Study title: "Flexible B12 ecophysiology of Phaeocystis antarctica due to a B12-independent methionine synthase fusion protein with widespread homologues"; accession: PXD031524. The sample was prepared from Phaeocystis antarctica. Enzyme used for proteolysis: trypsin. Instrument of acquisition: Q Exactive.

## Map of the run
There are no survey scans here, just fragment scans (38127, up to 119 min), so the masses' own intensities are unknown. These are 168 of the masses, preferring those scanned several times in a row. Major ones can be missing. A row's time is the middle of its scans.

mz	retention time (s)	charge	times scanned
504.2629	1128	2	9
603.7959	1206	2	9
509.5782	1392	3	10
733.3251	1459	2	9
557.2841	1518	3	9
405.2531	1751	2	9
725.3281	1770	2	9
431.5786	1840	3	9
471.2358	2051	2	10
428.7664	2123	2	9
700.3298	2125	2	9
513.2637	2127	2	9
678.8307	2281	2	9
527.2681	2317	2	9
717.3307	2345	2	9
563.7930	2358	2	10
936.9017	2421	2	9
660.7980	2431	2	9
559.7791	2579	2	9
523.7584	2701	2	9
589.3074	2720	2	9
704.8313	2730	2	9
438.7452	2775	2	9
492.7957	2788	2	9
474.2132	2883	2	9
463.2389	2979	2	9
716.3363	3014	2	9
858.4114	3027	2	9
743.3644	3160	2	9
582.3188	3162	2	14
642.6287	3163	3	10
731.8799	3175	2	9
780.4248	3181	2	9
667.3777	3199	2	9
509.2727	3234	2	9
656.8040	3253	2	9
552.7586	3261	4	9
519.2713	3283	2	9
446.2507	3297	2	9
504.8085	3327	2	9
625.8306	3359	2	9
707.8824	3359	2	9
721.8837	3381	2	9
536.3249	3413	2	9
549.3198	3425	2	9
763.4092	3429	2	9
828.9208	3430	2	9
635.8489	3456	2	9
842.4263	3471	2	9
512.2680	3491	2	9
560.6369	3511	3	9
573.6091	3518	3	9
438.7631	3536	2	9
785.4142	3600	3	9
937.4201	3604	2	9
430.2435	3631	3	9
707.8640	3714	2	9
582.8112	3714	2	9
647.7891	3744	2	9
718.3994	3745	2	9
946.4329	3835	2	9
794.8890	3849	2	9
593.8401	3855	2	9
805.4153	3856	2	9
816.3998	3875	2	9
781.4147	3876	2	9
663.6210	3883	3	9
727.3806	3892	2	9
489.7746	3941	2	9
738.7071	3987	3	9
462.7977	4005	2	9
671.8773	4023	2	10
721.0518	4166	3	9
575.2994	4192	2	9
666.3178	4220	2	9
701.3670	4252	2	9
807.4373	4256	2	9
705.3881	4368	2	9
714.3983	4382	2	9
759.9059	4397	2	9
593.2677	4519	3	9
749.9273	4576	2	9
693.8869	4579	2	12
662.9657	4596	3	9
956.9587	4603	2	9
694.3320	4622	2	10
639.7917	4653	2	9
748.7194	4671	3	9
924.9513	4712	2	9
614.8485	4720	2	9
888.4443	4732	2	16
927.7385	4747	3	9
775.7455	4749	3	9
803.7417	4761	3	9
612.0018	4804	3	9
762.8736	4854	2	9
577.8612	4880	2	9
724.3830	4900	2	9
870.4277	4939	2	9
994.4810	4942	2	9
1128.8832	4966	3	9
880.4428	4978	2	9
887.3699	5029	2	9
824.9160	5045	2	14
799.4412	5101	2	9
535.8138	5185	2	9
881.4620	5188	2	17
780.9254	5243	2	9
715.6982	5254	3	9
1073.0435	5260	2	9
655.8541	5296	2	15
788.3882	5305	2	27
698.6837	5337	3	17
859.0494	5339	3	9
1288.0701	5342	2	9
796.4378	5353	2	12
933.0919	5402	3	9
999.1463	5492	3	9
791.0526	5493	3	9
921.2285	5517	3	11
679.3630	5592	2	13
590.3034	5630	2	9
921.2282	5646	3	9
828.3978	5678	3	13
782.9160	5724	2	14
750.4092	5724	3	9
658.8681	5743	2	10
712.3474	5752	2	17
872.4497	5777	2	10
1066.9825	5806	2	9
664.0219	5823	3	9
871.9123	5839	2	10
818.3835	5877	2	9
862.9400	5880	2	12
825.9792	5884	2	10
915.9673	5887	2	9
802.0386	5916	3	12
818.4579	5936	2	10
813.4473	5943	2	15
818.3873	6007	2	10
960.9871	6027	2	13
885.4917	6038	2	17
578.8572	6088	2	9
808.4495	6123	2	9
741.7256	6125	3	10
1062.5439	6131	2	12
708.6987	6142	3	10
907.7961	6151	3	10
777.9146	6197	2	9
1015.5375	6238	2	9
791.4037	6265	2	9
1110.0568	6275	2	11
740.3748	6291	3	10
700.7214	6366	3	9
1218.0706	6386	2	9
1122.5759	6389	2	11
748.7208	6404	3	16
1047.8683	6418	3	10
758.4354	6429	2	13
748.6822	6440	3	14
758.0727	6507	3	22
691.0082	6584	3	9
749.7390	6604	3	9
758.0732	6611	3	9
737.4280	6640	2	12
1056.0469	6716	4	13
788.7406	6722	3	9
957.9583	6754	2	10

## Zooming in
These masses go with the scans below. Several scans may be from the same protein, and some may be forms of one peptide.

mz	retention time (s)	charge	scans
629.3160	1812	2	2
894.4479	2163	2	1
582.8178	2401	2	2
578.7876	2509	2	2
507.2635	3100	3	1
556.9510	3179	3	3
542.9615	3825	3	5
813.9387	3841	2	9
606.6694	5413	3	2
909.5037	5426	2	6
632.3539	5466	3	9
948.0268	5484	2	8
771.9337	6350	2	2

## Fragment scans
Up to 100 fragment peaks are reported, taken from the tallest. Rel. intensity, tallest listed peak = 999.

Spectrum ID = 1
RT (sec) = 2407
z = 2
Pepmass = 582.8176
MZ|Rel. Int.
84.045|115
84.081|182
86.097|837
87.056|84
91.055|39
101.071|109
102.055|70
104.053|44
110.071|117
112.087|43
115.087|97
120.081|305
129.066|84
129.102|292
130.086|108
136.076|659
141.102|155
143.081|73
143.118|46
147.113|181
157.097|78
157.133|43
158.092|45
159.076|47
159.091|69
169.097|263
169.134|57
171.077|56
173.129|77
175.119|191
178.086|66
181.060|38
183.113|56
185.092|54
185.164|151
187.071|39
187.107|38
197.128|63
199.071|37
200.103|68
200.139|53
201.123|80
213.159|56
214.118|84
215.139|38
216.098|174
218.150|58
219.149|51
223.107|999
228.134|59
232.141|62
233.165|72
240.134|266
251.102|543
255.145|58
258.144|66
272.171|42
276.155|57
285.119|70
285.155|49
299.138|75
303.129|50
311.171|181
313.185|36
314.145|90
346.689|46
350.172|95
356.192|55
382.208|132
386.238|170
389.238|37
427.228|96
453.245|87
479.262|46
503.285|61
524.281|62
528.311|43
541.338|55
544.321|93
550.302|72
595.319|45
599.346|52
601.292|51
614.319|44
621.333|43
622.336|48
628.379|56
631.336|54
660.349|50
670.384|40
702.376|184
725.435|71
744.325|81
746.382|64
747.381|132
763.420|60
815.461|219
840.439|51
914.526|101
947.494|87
What it could be:
* SYVLAQNIEK 99%
What each peak is: y1 (147.113); y2 (276.155); y3 (389.238); y4 (503.285); y5 (631.336); y6 (702.376); y7 (815.461); y8 (914.526); b2 (251.102); b3 (350.172); y1-18 (129.102); y1-17 (130.086); y2-18 (258.144); y5-17 (614.319); a2 (223.107); internal LAQ (313.185); internal AQN (314.145); internal QNI (356.192); internal LAQN (427.228); imm. E-18 (84.045); imm. K-17 (84.081); imm. L/I (86.097); imm. N (87.056); imm. Q (101.071); imm. E (102.055); imm. Y (136.076)

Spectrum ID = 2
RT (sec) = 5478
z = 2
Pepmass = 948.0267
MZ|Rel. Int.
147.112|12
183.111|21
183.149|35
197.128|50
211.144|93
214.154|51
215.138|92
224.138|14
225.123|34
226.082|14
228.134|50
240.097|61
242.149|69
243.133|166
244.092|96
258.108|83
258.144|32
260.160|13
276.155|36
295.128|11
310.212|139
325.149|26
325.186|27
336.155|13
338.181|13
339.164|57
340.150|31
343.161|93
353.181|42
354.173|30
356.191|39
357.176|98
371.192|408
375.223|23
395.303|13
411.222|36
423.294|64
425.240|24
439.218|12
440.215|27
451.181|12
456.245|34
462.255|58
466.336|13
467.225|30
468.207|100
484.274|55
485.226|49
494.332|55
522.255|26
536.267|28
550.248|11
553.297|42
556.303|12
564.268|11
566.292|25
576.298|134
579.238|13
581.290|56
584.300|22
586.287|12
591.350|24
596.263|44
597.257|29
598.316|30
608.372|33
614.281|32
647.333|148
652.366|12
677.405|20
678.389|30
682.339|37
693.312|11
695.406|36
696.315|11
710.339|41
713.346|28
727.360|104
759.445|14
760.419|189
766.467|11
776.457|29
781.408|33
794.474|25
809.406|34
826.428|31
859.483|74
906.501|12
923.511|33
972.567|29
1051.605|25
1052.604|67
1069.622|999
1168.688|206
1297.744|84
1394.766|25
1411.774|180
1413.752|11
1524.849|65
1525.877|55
What it could be:
* IEQLNEVPLVLANSVEK 99%
What each peak is: y1 (147.112); y2 (276.155); y3 (375.223); y4 (462.255); y5 (576.298); y6 (647.333); y7 (760.419); y8 (859.483); y9 (972.567); y10 (1069.622); y11 (1168.688); y12 (1297.744); y13 (1411.774); y14 (1524.849); b2 (243.133); b3 (371.192); b4 (484.274); b5 (598.316); b6 (727.360); b7 (826.428); y2-18 (258.144); y10-18 (1051.605); y10-17 (1052.604); b2-18 (225.123); b3-18 (353.181); b5-17 (581.290); b6-17 (710.339); b7-17 (809.406); a2 (215.138); internal PL-28 (183.149); internal VP (197.128); internal PL (211.144); internal QL-28 (214.154); internal NE-18 (226.082); internal LN (228.134); internal EQ-18 (240.097); internal QL (242.149); internal NE (244.092); internal EQ (258.108); internal VPL (310.212); internal NEV-18 (325.149); internal LNE-18 (339.164); internal NEV (343.161); internal QLN (356.191); internal LNE (357.176); internal PLVL (423.294); internal NEVP (440.215); internal LNEV (456.245); internal PLVLA (494.332); internal PLVLAN (608.372)

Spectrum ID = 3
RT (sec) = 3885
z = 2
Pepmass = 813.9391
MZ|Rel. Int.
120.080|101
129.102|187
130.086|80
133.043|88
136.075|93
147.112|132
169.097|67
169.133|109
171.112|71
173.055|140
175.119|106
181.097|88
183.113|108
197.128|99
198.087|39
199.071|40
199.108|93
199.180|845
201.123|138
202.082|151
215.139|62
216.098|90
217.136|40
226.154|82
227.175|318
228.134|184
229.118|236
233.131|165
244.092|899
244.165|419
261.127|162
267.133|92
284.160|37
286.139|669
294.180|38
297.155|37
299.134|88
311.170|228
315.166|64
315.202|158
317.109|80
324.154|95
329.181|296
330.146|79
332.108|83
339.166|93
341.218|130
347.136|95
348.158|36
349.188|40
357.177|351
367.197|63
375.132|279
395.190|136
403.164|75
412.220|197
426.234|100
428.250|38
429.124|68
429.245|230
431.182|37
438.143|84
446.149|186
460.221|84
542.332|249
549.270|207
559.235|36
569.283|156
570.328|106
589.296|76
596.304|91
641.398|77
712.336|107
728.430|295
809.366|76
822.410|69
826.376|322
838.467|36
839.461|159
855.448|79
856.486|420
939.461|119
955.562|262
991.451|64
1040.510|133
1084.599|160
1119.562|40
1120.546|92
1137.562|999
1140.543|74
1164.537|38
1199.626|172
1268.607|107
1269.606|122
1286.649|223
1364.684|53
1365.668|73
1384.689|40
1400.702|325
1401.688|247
What it could be:
* IINSDEVQSVLNAPK 99%
What each peak is: y1 (147.112); y2 (244.165); y3 (315.202); y4 (429.245); y5 (542.332); y6 (641.398); y7 (728.430); y8 (856.486); y9 (955.562); y10 (1084.599); y11 (1199.626); y12 (1286.649); y13 (1400.702); b2 (227.175); b3 (341.218); b4 (428.250); y1-18 (129.102); y1-17 (130.086); y2-18 (226.154); y4-17 (412.220); y8-17 (839.461); a2 (199.180); internal INS-18 (297.155); internal INS (315.166); internal NSD (317.109); internal SDE (332.108); internal EVQ-18 (339.166); internal EVQ (357.177); internal NSDE (446.149)

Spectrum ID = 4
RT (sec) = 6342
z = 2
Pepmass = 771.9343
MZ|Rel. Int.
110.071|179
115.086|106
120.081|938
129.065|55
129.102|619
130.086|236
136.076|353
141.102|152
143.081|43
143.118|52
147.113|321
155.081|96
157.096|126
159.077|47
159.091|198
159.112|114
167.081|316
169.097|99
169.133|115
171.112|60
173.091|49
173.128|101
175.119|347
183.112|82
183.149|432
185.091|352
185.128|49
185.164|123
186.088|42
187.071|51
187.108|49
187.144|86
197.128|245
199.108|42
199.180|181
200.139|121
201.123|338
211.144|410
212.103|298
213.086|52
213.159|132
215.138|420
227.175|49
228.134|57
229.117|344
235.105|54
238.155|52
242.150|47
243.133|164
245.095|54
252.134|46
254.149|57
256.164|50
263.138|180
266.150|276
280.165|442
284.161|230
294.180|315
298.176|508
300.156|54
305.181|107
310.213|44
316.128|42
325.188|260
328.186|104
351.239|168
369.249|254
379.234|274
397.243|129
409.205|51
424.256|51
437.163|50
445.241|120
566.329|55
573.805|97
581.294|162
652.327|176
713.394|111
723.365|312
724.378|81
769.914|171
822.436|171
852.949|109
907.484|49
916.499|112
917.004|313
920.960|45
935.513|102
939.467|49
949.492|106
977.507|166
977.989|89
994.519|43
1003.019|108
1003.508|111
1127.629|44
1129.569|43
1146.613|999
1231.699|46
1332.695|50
What it could be:
* LPSVPNLVAAFESAK 90%
What each peak is: y1 (147.113); y3 (305.181); y5 (581.294); y6 (652.327); y7 (723.365); y8 (822.436); y9 (935.513); y11 (1146.613); y11^2 (573.805); b2 (211.144); b3 (298.176); b4 (397.243); y1-18 (129.102); y1-17 (130.086); y2-18 (200.139); y2-17 (201.123); b3-18 (280.165); b4-18 (379.234); a2 (183.149); a4 (369.249); internal VAA (242.150); internal PSV-18 (266.150); internal PSV (284.161); internal PNL (325.188); internal VPNL (424.256); internal PNLVAA (566.329); imm. F (120.081)

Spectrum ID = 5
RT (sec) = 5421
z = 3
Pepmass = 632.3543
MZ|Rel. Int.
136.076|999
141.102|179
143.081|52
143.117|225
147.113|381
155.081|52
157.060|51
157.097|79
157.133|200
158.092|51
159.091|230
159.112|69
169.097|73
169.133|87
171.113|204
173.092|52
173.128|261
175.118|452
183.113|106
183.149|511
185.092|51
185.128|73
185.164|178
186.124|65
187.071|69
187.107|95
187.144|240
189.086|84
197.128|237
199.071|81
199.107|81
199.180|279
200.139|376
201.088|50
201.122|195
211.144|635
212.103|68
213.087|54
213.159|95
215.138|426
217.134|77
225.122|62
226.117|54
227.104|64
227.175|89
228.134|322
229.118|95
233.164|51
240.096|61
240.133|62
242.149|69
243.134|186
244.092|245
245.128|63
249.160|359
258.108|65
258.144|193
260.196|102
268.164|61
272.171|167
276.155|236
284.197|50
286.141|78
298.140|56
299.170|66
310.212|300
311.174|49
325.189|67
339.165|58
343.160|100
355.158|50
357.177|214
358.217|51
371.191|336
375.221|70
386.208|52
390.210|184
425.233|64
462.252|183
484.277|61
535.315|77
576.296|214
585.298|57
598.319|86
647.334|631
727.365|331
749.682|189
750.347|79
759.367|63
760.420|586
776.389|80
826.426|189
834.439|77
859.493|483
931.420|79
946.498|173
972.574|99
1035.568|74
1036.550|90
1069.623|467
The same neutral mass as scan 2, in a different charge state. Shared peaks include scan 2's y3, y4, y5, y6, y7, y8, y9 and y10.
What it could be:
* IEQLNEVPLVLANSVEK 99%
What each peak is: y1 (147.113); y2 (276.155); y3 (375.221); y4 (462.252); y5 (576.296); y6 (647.334); y7 (760.420); y8 (859.493); y9 (972.574); y10 (1069.623); y10^2 (535.315); b2 (243.134); b3 (371.191); b4 (484.277); b5 (598.319); b6 (727.365); b7 (826.426); b9 (1036.550); y2-18 (258.144); b2-18 (225.122); a2 (215.138); internal VLA (284.197); internal LAN (299.170); internal VPL (310.212); internal LNE-18 (339.165); internal NEV (343.160); internal LNE (357.177)

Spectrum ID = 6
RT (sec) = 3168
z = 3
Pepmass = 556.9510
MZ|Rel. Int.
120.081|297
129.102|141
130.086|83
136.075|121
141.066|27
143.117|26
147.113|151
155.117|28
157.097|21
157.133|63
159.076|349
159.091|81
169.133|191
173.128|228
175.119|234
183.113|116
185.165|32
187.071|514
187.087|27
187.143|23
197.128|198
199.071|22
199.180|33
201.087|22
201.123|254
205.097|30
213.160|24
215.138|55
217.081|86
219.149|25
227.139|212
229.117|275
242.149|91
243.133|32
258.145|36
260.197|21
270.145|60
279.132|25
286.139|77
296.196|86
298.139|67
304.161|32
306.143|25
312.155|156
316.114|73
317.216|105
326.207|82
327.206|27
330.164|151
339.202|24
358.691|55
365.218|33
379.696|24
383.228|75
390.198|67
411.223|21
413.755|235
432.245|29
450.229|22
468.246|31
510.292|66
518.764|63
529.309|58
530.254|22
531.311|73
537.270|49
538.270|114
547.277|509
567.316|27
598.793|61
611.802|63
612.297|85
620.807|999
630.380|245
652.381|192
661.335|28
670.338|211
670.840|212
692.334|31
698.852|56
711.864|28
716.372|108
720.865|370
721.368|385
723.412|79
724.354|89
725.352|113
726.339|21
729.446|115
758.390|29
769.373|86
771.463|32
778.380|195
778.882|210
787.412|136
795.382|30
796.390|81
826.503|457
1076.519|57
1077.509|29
What it could be:
* LDTVFGTMTRPSSTR 99%
What each peak is: y1 (175.119); y4 (450.229); y5 (547.277); y9^2 (518.764); y11^2 (620.807); y12^2 (670.338); y13^2 (720.865); y14^2 (778.380); b2 (229.117); b3 (330.164); y5-17 (530.254); y7-17 (787.412); y10-17 (1076.519); y10-18^2 (538.270); y11-18^2 (611.802); y11-17^2 (612.297); y12-18^2 (661.335); y13-18^2 (711.864); y14-18^2 (769.373); b3-18 (312.155); b4-18 (411.223); a2 (201.123); internal FGT (306.143); imm. F (120.081); y12^2 iso1 (670.840); y13^2 iso1 (721.368); y14^2 iso1 (778.882)

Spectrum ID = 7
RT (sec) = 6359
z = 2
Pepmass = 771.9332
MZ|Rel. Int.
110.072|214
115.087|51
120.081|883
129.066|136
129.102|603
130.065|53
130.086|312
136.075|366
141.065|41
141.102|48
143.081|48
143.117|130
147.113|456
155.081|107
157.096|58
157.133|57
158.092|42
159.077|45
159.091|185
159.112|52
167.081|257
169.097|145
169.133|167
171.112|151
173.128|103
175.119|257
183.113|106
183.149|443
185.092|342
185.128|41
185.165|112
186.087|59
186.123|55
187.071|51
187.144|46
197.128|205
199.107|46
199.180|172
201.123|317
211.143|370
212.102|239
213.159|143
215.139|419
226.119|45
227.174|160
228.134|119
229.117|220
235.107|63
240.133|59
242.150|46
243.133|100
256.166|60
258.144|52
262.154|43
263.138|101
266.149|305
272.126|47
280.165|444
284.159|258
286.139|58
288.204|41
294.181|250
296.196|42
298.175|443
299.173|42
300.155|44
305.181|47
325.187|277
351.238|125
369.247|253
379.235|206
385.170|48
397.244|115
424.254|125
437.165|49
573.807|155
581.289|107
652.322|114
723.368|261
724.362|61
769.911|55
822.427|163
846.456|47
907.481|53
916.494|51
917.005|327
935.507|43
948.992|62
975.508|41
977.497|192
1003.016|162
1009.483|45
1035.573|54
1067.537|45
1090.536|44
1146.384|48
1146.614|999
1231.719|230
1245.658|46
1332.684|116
Same precursor as scan 4 and at about the same time. The peaks in common include scan 4's y3, y5, y6, y7, y8, y9, y11 and y11^2.
What it could be:
* LPSVPNLVAAFESAK 99%
What each peak is: y1 (147.113); y3 (305.181); y5 (581.289); y6 (652.322); y7 (723.368); y8 (822.427); y9 (935.507); y11 (1146.614); y11^2 (573.807); b2 (211.143); b3 (298.175); b4 (397.244); y1-18 (129.102); y1-17 (130.086); y2-17 (201.123); b3-18 (280.165); b4-18 (379.235); a2 (183.149); a4 (369.247); internal VAA (242.150); internal PSV-18 (266.149); internal PSV (284.159); internal PNL (325.187); internal VPNL (424.254); imm. F (120.081)

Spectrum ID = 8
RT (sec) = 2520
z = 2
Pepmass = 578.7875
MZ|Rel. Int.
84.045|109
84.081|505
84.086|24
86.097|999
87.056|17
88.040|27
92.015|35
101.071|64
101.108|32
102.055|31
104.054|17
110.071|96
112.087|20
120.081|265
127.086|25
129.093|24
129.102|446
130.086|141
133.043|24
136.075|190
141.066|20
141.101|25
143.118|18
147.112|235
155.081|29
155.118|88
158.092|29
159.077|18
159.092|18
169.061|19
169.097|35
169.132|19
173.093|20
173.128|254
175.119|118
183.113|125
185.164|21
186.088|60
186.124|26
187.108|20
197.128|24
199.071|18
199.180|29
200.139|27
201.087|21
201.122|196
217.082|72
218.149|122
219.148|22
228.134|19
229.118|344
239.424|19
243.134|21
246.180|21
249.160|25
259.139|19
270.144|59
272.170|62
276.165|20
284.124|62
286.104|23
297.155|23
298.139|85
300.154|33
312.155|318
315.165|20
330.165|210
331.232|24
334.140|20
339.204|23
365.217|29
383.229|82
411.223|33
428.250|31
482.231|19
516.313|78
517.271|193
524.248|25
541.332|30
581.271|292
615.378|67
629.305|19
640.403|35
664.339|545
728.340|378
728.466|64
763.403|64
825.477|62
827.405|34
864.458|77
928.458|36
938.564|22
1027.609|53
Relative to scan 6, this peptide measures about 512.27 Da lighter. The peaks in common include scan 6's b2, b3 and y1.
What it could be:
* LDTVFGTM[Oxidation]TR 99%
What each peak is: y1 (175.119); y2 (276.165); y4 (524.248); y5 (581.271); y6 (728.340); y7 (827.405); y8 (928.458); b2 (229.118); b3 (330.165); y1-17 (158.092); y2-17 (259.139); y5-64 (517.271); y6-64 (664.339); y7-64 (763.403); y8-64 (864.458); b3-18 (312.155); b4-18 (411.223); a2 (201.122); imm. L/I (86.097); imm. D (88.040); imm. M (104.054); imm. R-17 (112.087); imm. F (120.081)

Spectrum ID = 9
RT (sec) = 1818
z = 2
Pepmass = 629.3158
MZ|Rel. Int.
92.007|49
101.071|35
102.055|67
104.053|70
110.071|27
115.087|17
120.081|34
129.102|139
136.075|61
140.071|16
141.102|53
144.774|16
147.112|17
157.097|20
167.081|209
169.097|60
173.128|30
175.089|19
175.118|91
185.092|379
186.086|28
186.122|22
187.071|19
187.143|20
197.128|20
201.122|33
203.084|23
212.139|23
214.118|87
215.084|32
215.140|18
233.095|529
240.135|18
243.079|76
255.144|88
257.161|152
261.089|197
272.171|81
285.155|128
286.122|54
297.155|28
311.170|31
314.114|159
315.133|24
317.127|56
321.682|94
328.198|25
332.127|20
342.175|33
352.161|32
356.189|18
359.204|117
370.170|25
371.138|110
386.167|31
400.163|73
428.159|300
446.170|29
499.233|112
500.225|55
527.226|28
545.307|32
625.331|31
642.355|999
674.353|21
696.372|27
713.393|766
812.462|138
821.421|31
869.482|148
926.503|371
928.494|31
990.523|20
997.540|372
What it could be:
* EMAGGVAPSVSPR 99%
What each peak is: y1 (175.118); y2 (272.171); y3 (359.204); y5 (545.307); y6 (642.355); y6^2 (321.682); y7 (713.393); y8 (812.462); y9 (869.482); y10 (926.503); y11 (997.540); b2 (261.089); b3 (332.127); b5 (446.170); y2-17 (255.144); y3-17 (342.175); y6-17 (625.331); y7-17 (696.372); b2-18 (243.079); b3-18 (314.114); b4-18 (371.138); b5-18 (428.159); b6-18 (527.226); a1 (102.055); a2 (233.095); internal GV-28 (129.102); internal AP-28 (141.102); internal GV (157.097); internal PS-18 (167.081); internal AP (169.097); internal MA-28 (175.089); internal PS (185.092); internal AGG (186.086); internal MA (203.084); internal GGV (214.118); internal AGGV (285.155); internal MAGG (317.127); imm. M (104.053)

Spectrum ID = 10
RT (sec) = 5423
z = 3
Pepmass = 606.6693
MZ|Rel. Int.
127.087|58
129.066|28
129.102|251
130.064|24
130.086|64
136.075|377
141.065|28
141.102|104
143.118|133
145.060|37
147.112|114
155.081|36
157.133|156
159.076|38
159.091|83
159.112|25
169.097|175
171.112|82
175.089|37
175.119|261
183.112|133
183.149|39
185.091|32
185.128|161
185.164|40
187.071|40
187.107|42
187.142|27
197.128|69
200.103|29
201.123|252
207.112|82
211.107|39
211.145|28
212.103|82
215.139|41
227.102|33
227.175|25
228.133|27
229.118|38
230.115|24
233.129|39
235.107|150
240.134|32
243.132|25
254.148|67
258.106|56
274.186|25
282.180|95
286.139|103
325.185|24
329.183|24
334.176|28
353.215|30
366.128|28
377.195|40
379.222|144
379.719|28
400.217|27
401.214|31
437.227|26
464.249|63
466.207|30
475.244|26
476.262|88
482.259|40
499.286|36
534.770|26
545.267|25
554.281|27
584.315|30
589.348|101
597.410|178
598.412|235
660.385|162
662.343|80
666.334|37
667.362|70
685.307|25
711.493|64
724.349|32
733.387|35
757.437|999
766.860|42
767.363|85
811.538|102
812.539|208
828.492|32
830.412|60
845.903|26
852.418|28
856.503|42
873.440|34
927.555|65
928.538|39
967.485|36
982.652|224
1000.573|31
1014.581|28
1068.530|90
What it could be:
* YAVASGLAASAVPALVMAR 99%
What each peak is: y1 (175.119); y3 (377.195); y4 (476.262); y5 (589.348); y6 (660.385); y7 (757.437); y7^2 (379.222); y8 (856.503); y10 (1014.581); b2 (235.107); b3 (334.176); b7 (662.343); b8 (733.387); b10-18 (873.440); a2 (207.112); internal AAS-18 (212.103); internal AAS (230.115); internal PAL (282.180); internal AVAS (329.183); imm. Y (136.075)

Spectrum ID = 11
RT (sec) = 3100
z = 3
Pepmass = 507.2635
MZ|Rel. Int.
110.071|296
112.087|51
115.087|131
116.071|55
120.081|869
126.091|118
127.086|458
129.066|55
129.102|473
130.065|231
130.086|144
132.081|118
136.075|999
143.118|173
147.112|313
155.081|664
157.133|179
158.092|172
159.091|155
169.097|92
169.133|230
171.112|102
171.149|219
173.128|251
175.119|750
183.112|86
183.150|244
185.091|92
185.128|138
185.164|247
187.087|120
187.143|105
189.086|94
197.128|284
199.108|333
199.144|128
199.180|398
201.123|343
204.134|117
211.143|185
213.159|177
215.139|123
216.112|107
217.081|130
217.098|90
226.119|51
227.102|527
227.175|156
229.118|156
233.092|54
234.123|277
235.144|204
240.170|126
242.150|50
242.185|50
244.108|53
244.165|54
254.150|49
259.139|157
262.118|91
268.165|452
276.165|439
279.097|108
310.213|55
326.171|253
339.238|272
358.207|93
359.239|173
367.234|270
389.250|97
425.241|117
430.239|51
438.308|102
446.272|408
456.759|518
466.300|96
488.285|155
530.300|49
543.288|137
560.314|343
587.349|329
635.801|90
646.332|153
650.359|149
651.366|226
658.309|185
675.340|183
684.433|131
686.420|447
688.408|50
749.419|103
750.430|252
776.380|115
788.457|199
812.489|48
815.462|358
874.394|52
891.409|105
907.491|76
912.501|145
What it could be:
* GPLVVYDTDNGITR 99%
What each peak is: y1 (175.119); y2 (276.165); y3 (389.250); y4 (446.272); y5 (560.314); y6 (675.340); y7 (776.380); y8 (891.409); b2 (155.081); b3 (268.165); b4 (367.234); b5 (466.300); y1-17 (158.092); y2-17 (259.139); y5-17 (543.288); y6-17 (658.309); y8-17 (874.394); a2 (127.086); a3 (240.170); a4 (339.238); a5 (438.308); internal PLV (310.213); imm. R-17 (112.087); imm. Y (136.075)

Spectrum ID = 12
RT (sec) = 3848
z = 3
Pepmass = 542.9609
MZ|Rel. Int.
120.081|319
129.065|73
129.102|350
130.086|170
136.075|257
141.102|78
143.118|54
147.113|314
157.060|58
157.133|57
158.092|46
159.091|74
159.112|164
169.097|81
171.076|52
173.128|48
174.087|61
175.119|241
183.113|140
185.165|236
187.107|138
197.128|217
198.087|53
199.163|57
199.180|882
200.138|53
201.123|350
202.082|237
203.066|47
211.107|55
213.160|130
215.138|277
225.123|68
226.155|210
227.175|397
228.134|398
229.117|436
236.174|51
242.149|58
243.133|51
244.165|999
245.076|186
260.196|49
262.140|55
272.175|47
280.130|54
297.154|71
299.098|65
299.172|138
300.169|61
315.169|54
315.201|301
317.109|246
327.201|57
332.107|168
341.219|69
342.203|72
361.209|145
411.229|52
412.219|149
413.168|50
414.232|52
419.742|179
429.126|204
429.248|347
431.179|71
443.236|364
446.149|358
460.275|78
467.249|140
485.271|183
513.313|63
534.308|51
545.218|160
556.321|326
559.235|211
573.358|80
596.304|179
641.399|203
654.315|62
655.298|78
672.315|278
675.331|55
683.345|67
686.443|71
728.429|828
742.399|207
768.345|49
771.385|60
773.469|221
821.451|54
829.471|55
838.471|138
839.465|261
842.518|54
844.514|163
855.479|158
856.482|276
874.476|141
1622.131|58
Same neutral mass as scan 3, in a different charge state. Recurring here: scan 3's b3, y1, y2, y3, y4, y6, y7 and y8.
What it could be:
* IINSDEVQSVLNAPK 99%
What each peak is: y1 (147.113); y2 (244.165); y3 (315.201); y4 (429.248); y6 (641.399); y7 (728.429); y8 (856.482); b2 (227.175); b3 (341.219); b6 (672.315); b7 (771.385); y1-18 (129.102); y1-17 (130.086); y2-18 (226.155); y4-17 (412.219); y8-18 (838.471); y8-17 (839.465); y8-18^2 (419.742); b4-17 (411.229); b6-18 (654.315); b6-17 (655.298); a2 (199.180); internal INS-18 (297.154); internal NSD-18 (299.098); internal LNA (299.172); internal INS (315.169); internal NSD (317.109); internal VLN (327.201); internal SDE (332.107); internal VQSV (414.232); internal SDEV (431.179); internal NSDE (446.149)

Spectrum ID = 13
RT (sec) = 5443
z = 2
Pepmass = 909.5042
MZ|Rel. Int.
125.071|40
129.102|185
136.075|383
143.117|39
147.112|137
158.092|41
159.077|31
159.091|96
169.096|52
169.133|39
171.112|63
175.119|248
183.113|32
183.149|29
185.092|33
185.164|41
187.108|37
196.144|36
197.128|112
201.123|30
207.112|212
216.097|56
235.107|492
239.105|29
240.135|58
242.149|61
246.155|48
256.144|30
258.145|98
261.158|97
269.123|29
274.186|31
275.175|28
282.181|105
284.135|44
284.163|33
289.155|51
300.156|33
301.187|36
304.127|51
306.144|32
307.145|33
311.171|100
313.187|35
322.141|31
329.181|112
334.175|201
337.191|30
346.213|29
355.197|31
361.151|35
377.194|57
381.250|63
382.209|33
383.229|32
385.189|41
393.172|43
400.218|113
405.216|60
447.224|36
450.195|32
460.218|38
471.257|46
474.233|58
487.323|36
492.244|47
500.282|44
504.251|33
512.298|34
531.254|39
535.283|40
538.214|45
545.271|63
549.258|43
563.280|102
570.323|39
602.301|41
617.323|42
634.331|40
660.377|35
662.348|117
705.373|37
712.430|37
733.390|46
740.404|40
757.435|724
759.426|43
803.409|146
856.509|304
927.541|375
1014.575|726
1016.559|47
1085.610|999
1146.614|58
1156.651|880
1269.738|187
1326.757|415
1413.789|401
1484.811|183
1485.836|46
The same neutral mass as scan 10, at another charge and at about the same time. Shared peaks include scan 10's b7, b8, y1, y3, y6, y7, y8 and y10.
What it could be:
* YAVASGLAASAVPALVMAR 99%
What each peak is: y1 (175.119); y2 (246.155); y3 (377.194); y6 (660.377); y7 (757.435); y8 (856.509); y9 (927.541); y10 (1014.575); y11 (1085.610); y12 (1156.651); y13 (1269.738); y14 (1326.757); y15 (1413.789); y16 (1484.811); b2 (235.107); b3 (334.175); b4 (405.216); b5 (492.244); b6 (549.258); b7 (662.348); b8 (733.390); y1-17 (158.092); y7-17 (740.404); y12-17^2 (570.323); b5-18 (474.233); b6-18 (531.254); a2 (207.112); internal AV-28 (143.117); internal AS (159.077); internal PA (169.096); internal VP-28 (169.133); internal AV (171.112); internal VP (197.128); internal ASG (216.097); internal VAS-18 (240.135); internal AVA (242.149); internal VAS (258.145); internal PAL (282.181); internal GLAA (313.187); internal AVAS (329.181); internal SAVP (355.197); internal VPAL (381.250); imm. Y (136.075)

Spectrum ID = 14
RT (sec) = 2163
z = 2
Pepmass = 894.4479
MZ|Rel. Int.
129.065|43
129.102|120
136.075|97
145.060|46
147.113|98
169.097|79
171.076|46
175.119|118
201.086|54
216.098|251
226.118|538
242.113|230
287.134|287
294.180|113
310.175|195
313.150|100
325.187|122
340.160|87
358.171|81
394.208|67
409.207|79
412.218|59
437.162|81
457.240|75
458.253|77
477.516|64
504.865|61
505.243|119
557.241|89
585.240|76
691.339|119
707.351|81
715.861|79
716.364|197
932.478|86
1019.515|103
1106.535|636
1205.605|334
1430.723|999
What it could be:
* SGAAAPQVSSGAISTVNDR 99%
What each peak is: y1 (175.119); y6 (691.339); y9 (932.478); y10 (1019.515); y11 (1106.535); y12 (1205.605); y14 (1430.723); y14^2 (715.861); b2 (145.060); b3 (216.098); b4 (287.134); b5 (358.171); y14-17^2 (707.351); b5-18 (340.160); internal GA (129.065); internal AP (169.097); internal PQ (226.118); internal PQV (325.187); internal PQVS (412.218)

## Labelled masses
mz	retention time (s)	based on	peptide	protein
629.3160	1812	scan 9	EMAGGVAPSVSPR	KOW domain-containing protein (A0A7S0NCA2)
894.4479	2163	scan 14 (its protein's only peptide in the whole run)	SGAAAPQVSSGAISTVNDR	Myosin motor domain-containing protein (A0A7S0I6D7) (rests on one peptide)
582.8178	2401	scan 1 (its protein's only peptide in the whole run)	SYVLAQNIEK	PCI domain-containing protein (A0A7S0HRL9) (rests on one peptide)
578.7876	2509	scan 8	LDTVFGTM[Oxidation]TR	Large ribosomal subunit protein uL4 C-terminal domain-containing protein (A0A7S0EDW9)
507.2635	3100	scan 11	GPLVVYDTDNGITR	Large ribosomal subunit protein uL4 C-terminal domain-containing protein (A0A7S0EDW9)
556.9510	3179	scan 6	LDTVFGTMTRPSSTR	Large ribosomal subunit protein uL4 C-terminal domain-containing protein (A0A7S0EDW9)
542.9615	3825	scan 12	IINSDEVQSVLNAPK	Large ribosomal subunit protein uL4 C-terminal domain-containing protein (A0A7S0EDW9)
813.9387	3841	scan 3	IINSDEVQSVLNAPK	Large ribosomal subunit protein uL4 C-terminal domain-containing protein (A0A7S0EDW9)
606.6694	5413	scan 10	YAVASGLAASAVPALVMAR	Large ribosomal subunit protein uL4 C-terminal domain-containing protein (A0A7S0EDW9)
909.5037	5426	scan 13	YAVASGLAASAVPALVMAR	Large ribosomal subunit protein uL4 C-terminal domain-containing protein (A0A7S0EDW9)
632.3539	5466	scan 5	IEQLNEVPLVLANSVEK	Large ribosomal subunit protein uL4 C-terminal domain-containing protein (A0A7S0EDW9)
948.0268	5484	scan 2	IEQLNEVPLVLANSVEK	Large ribosomal subunit protein uL4 C-terminal domain-containing protein (A0A7S0EDW9)
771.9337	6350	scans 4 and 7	LPSVPNLVAAFESAK	phosphoglycerate mutase (2,3-diphosphoglycerate-independent) (A0A6T7PED3)

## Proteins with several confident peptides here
- Scans 2, 3, 5, 6, 8, 10, 11, 12 and 13: 6 peptides of Large ribosomal subunit protein uL4 C-terminal domain-containing protein (PANT1444_LOCUS7470, A0A7S0EDW9). These scans cover residues 120-138, 142-158, 204-217, 258-272 and 294-308 of its 387 residues.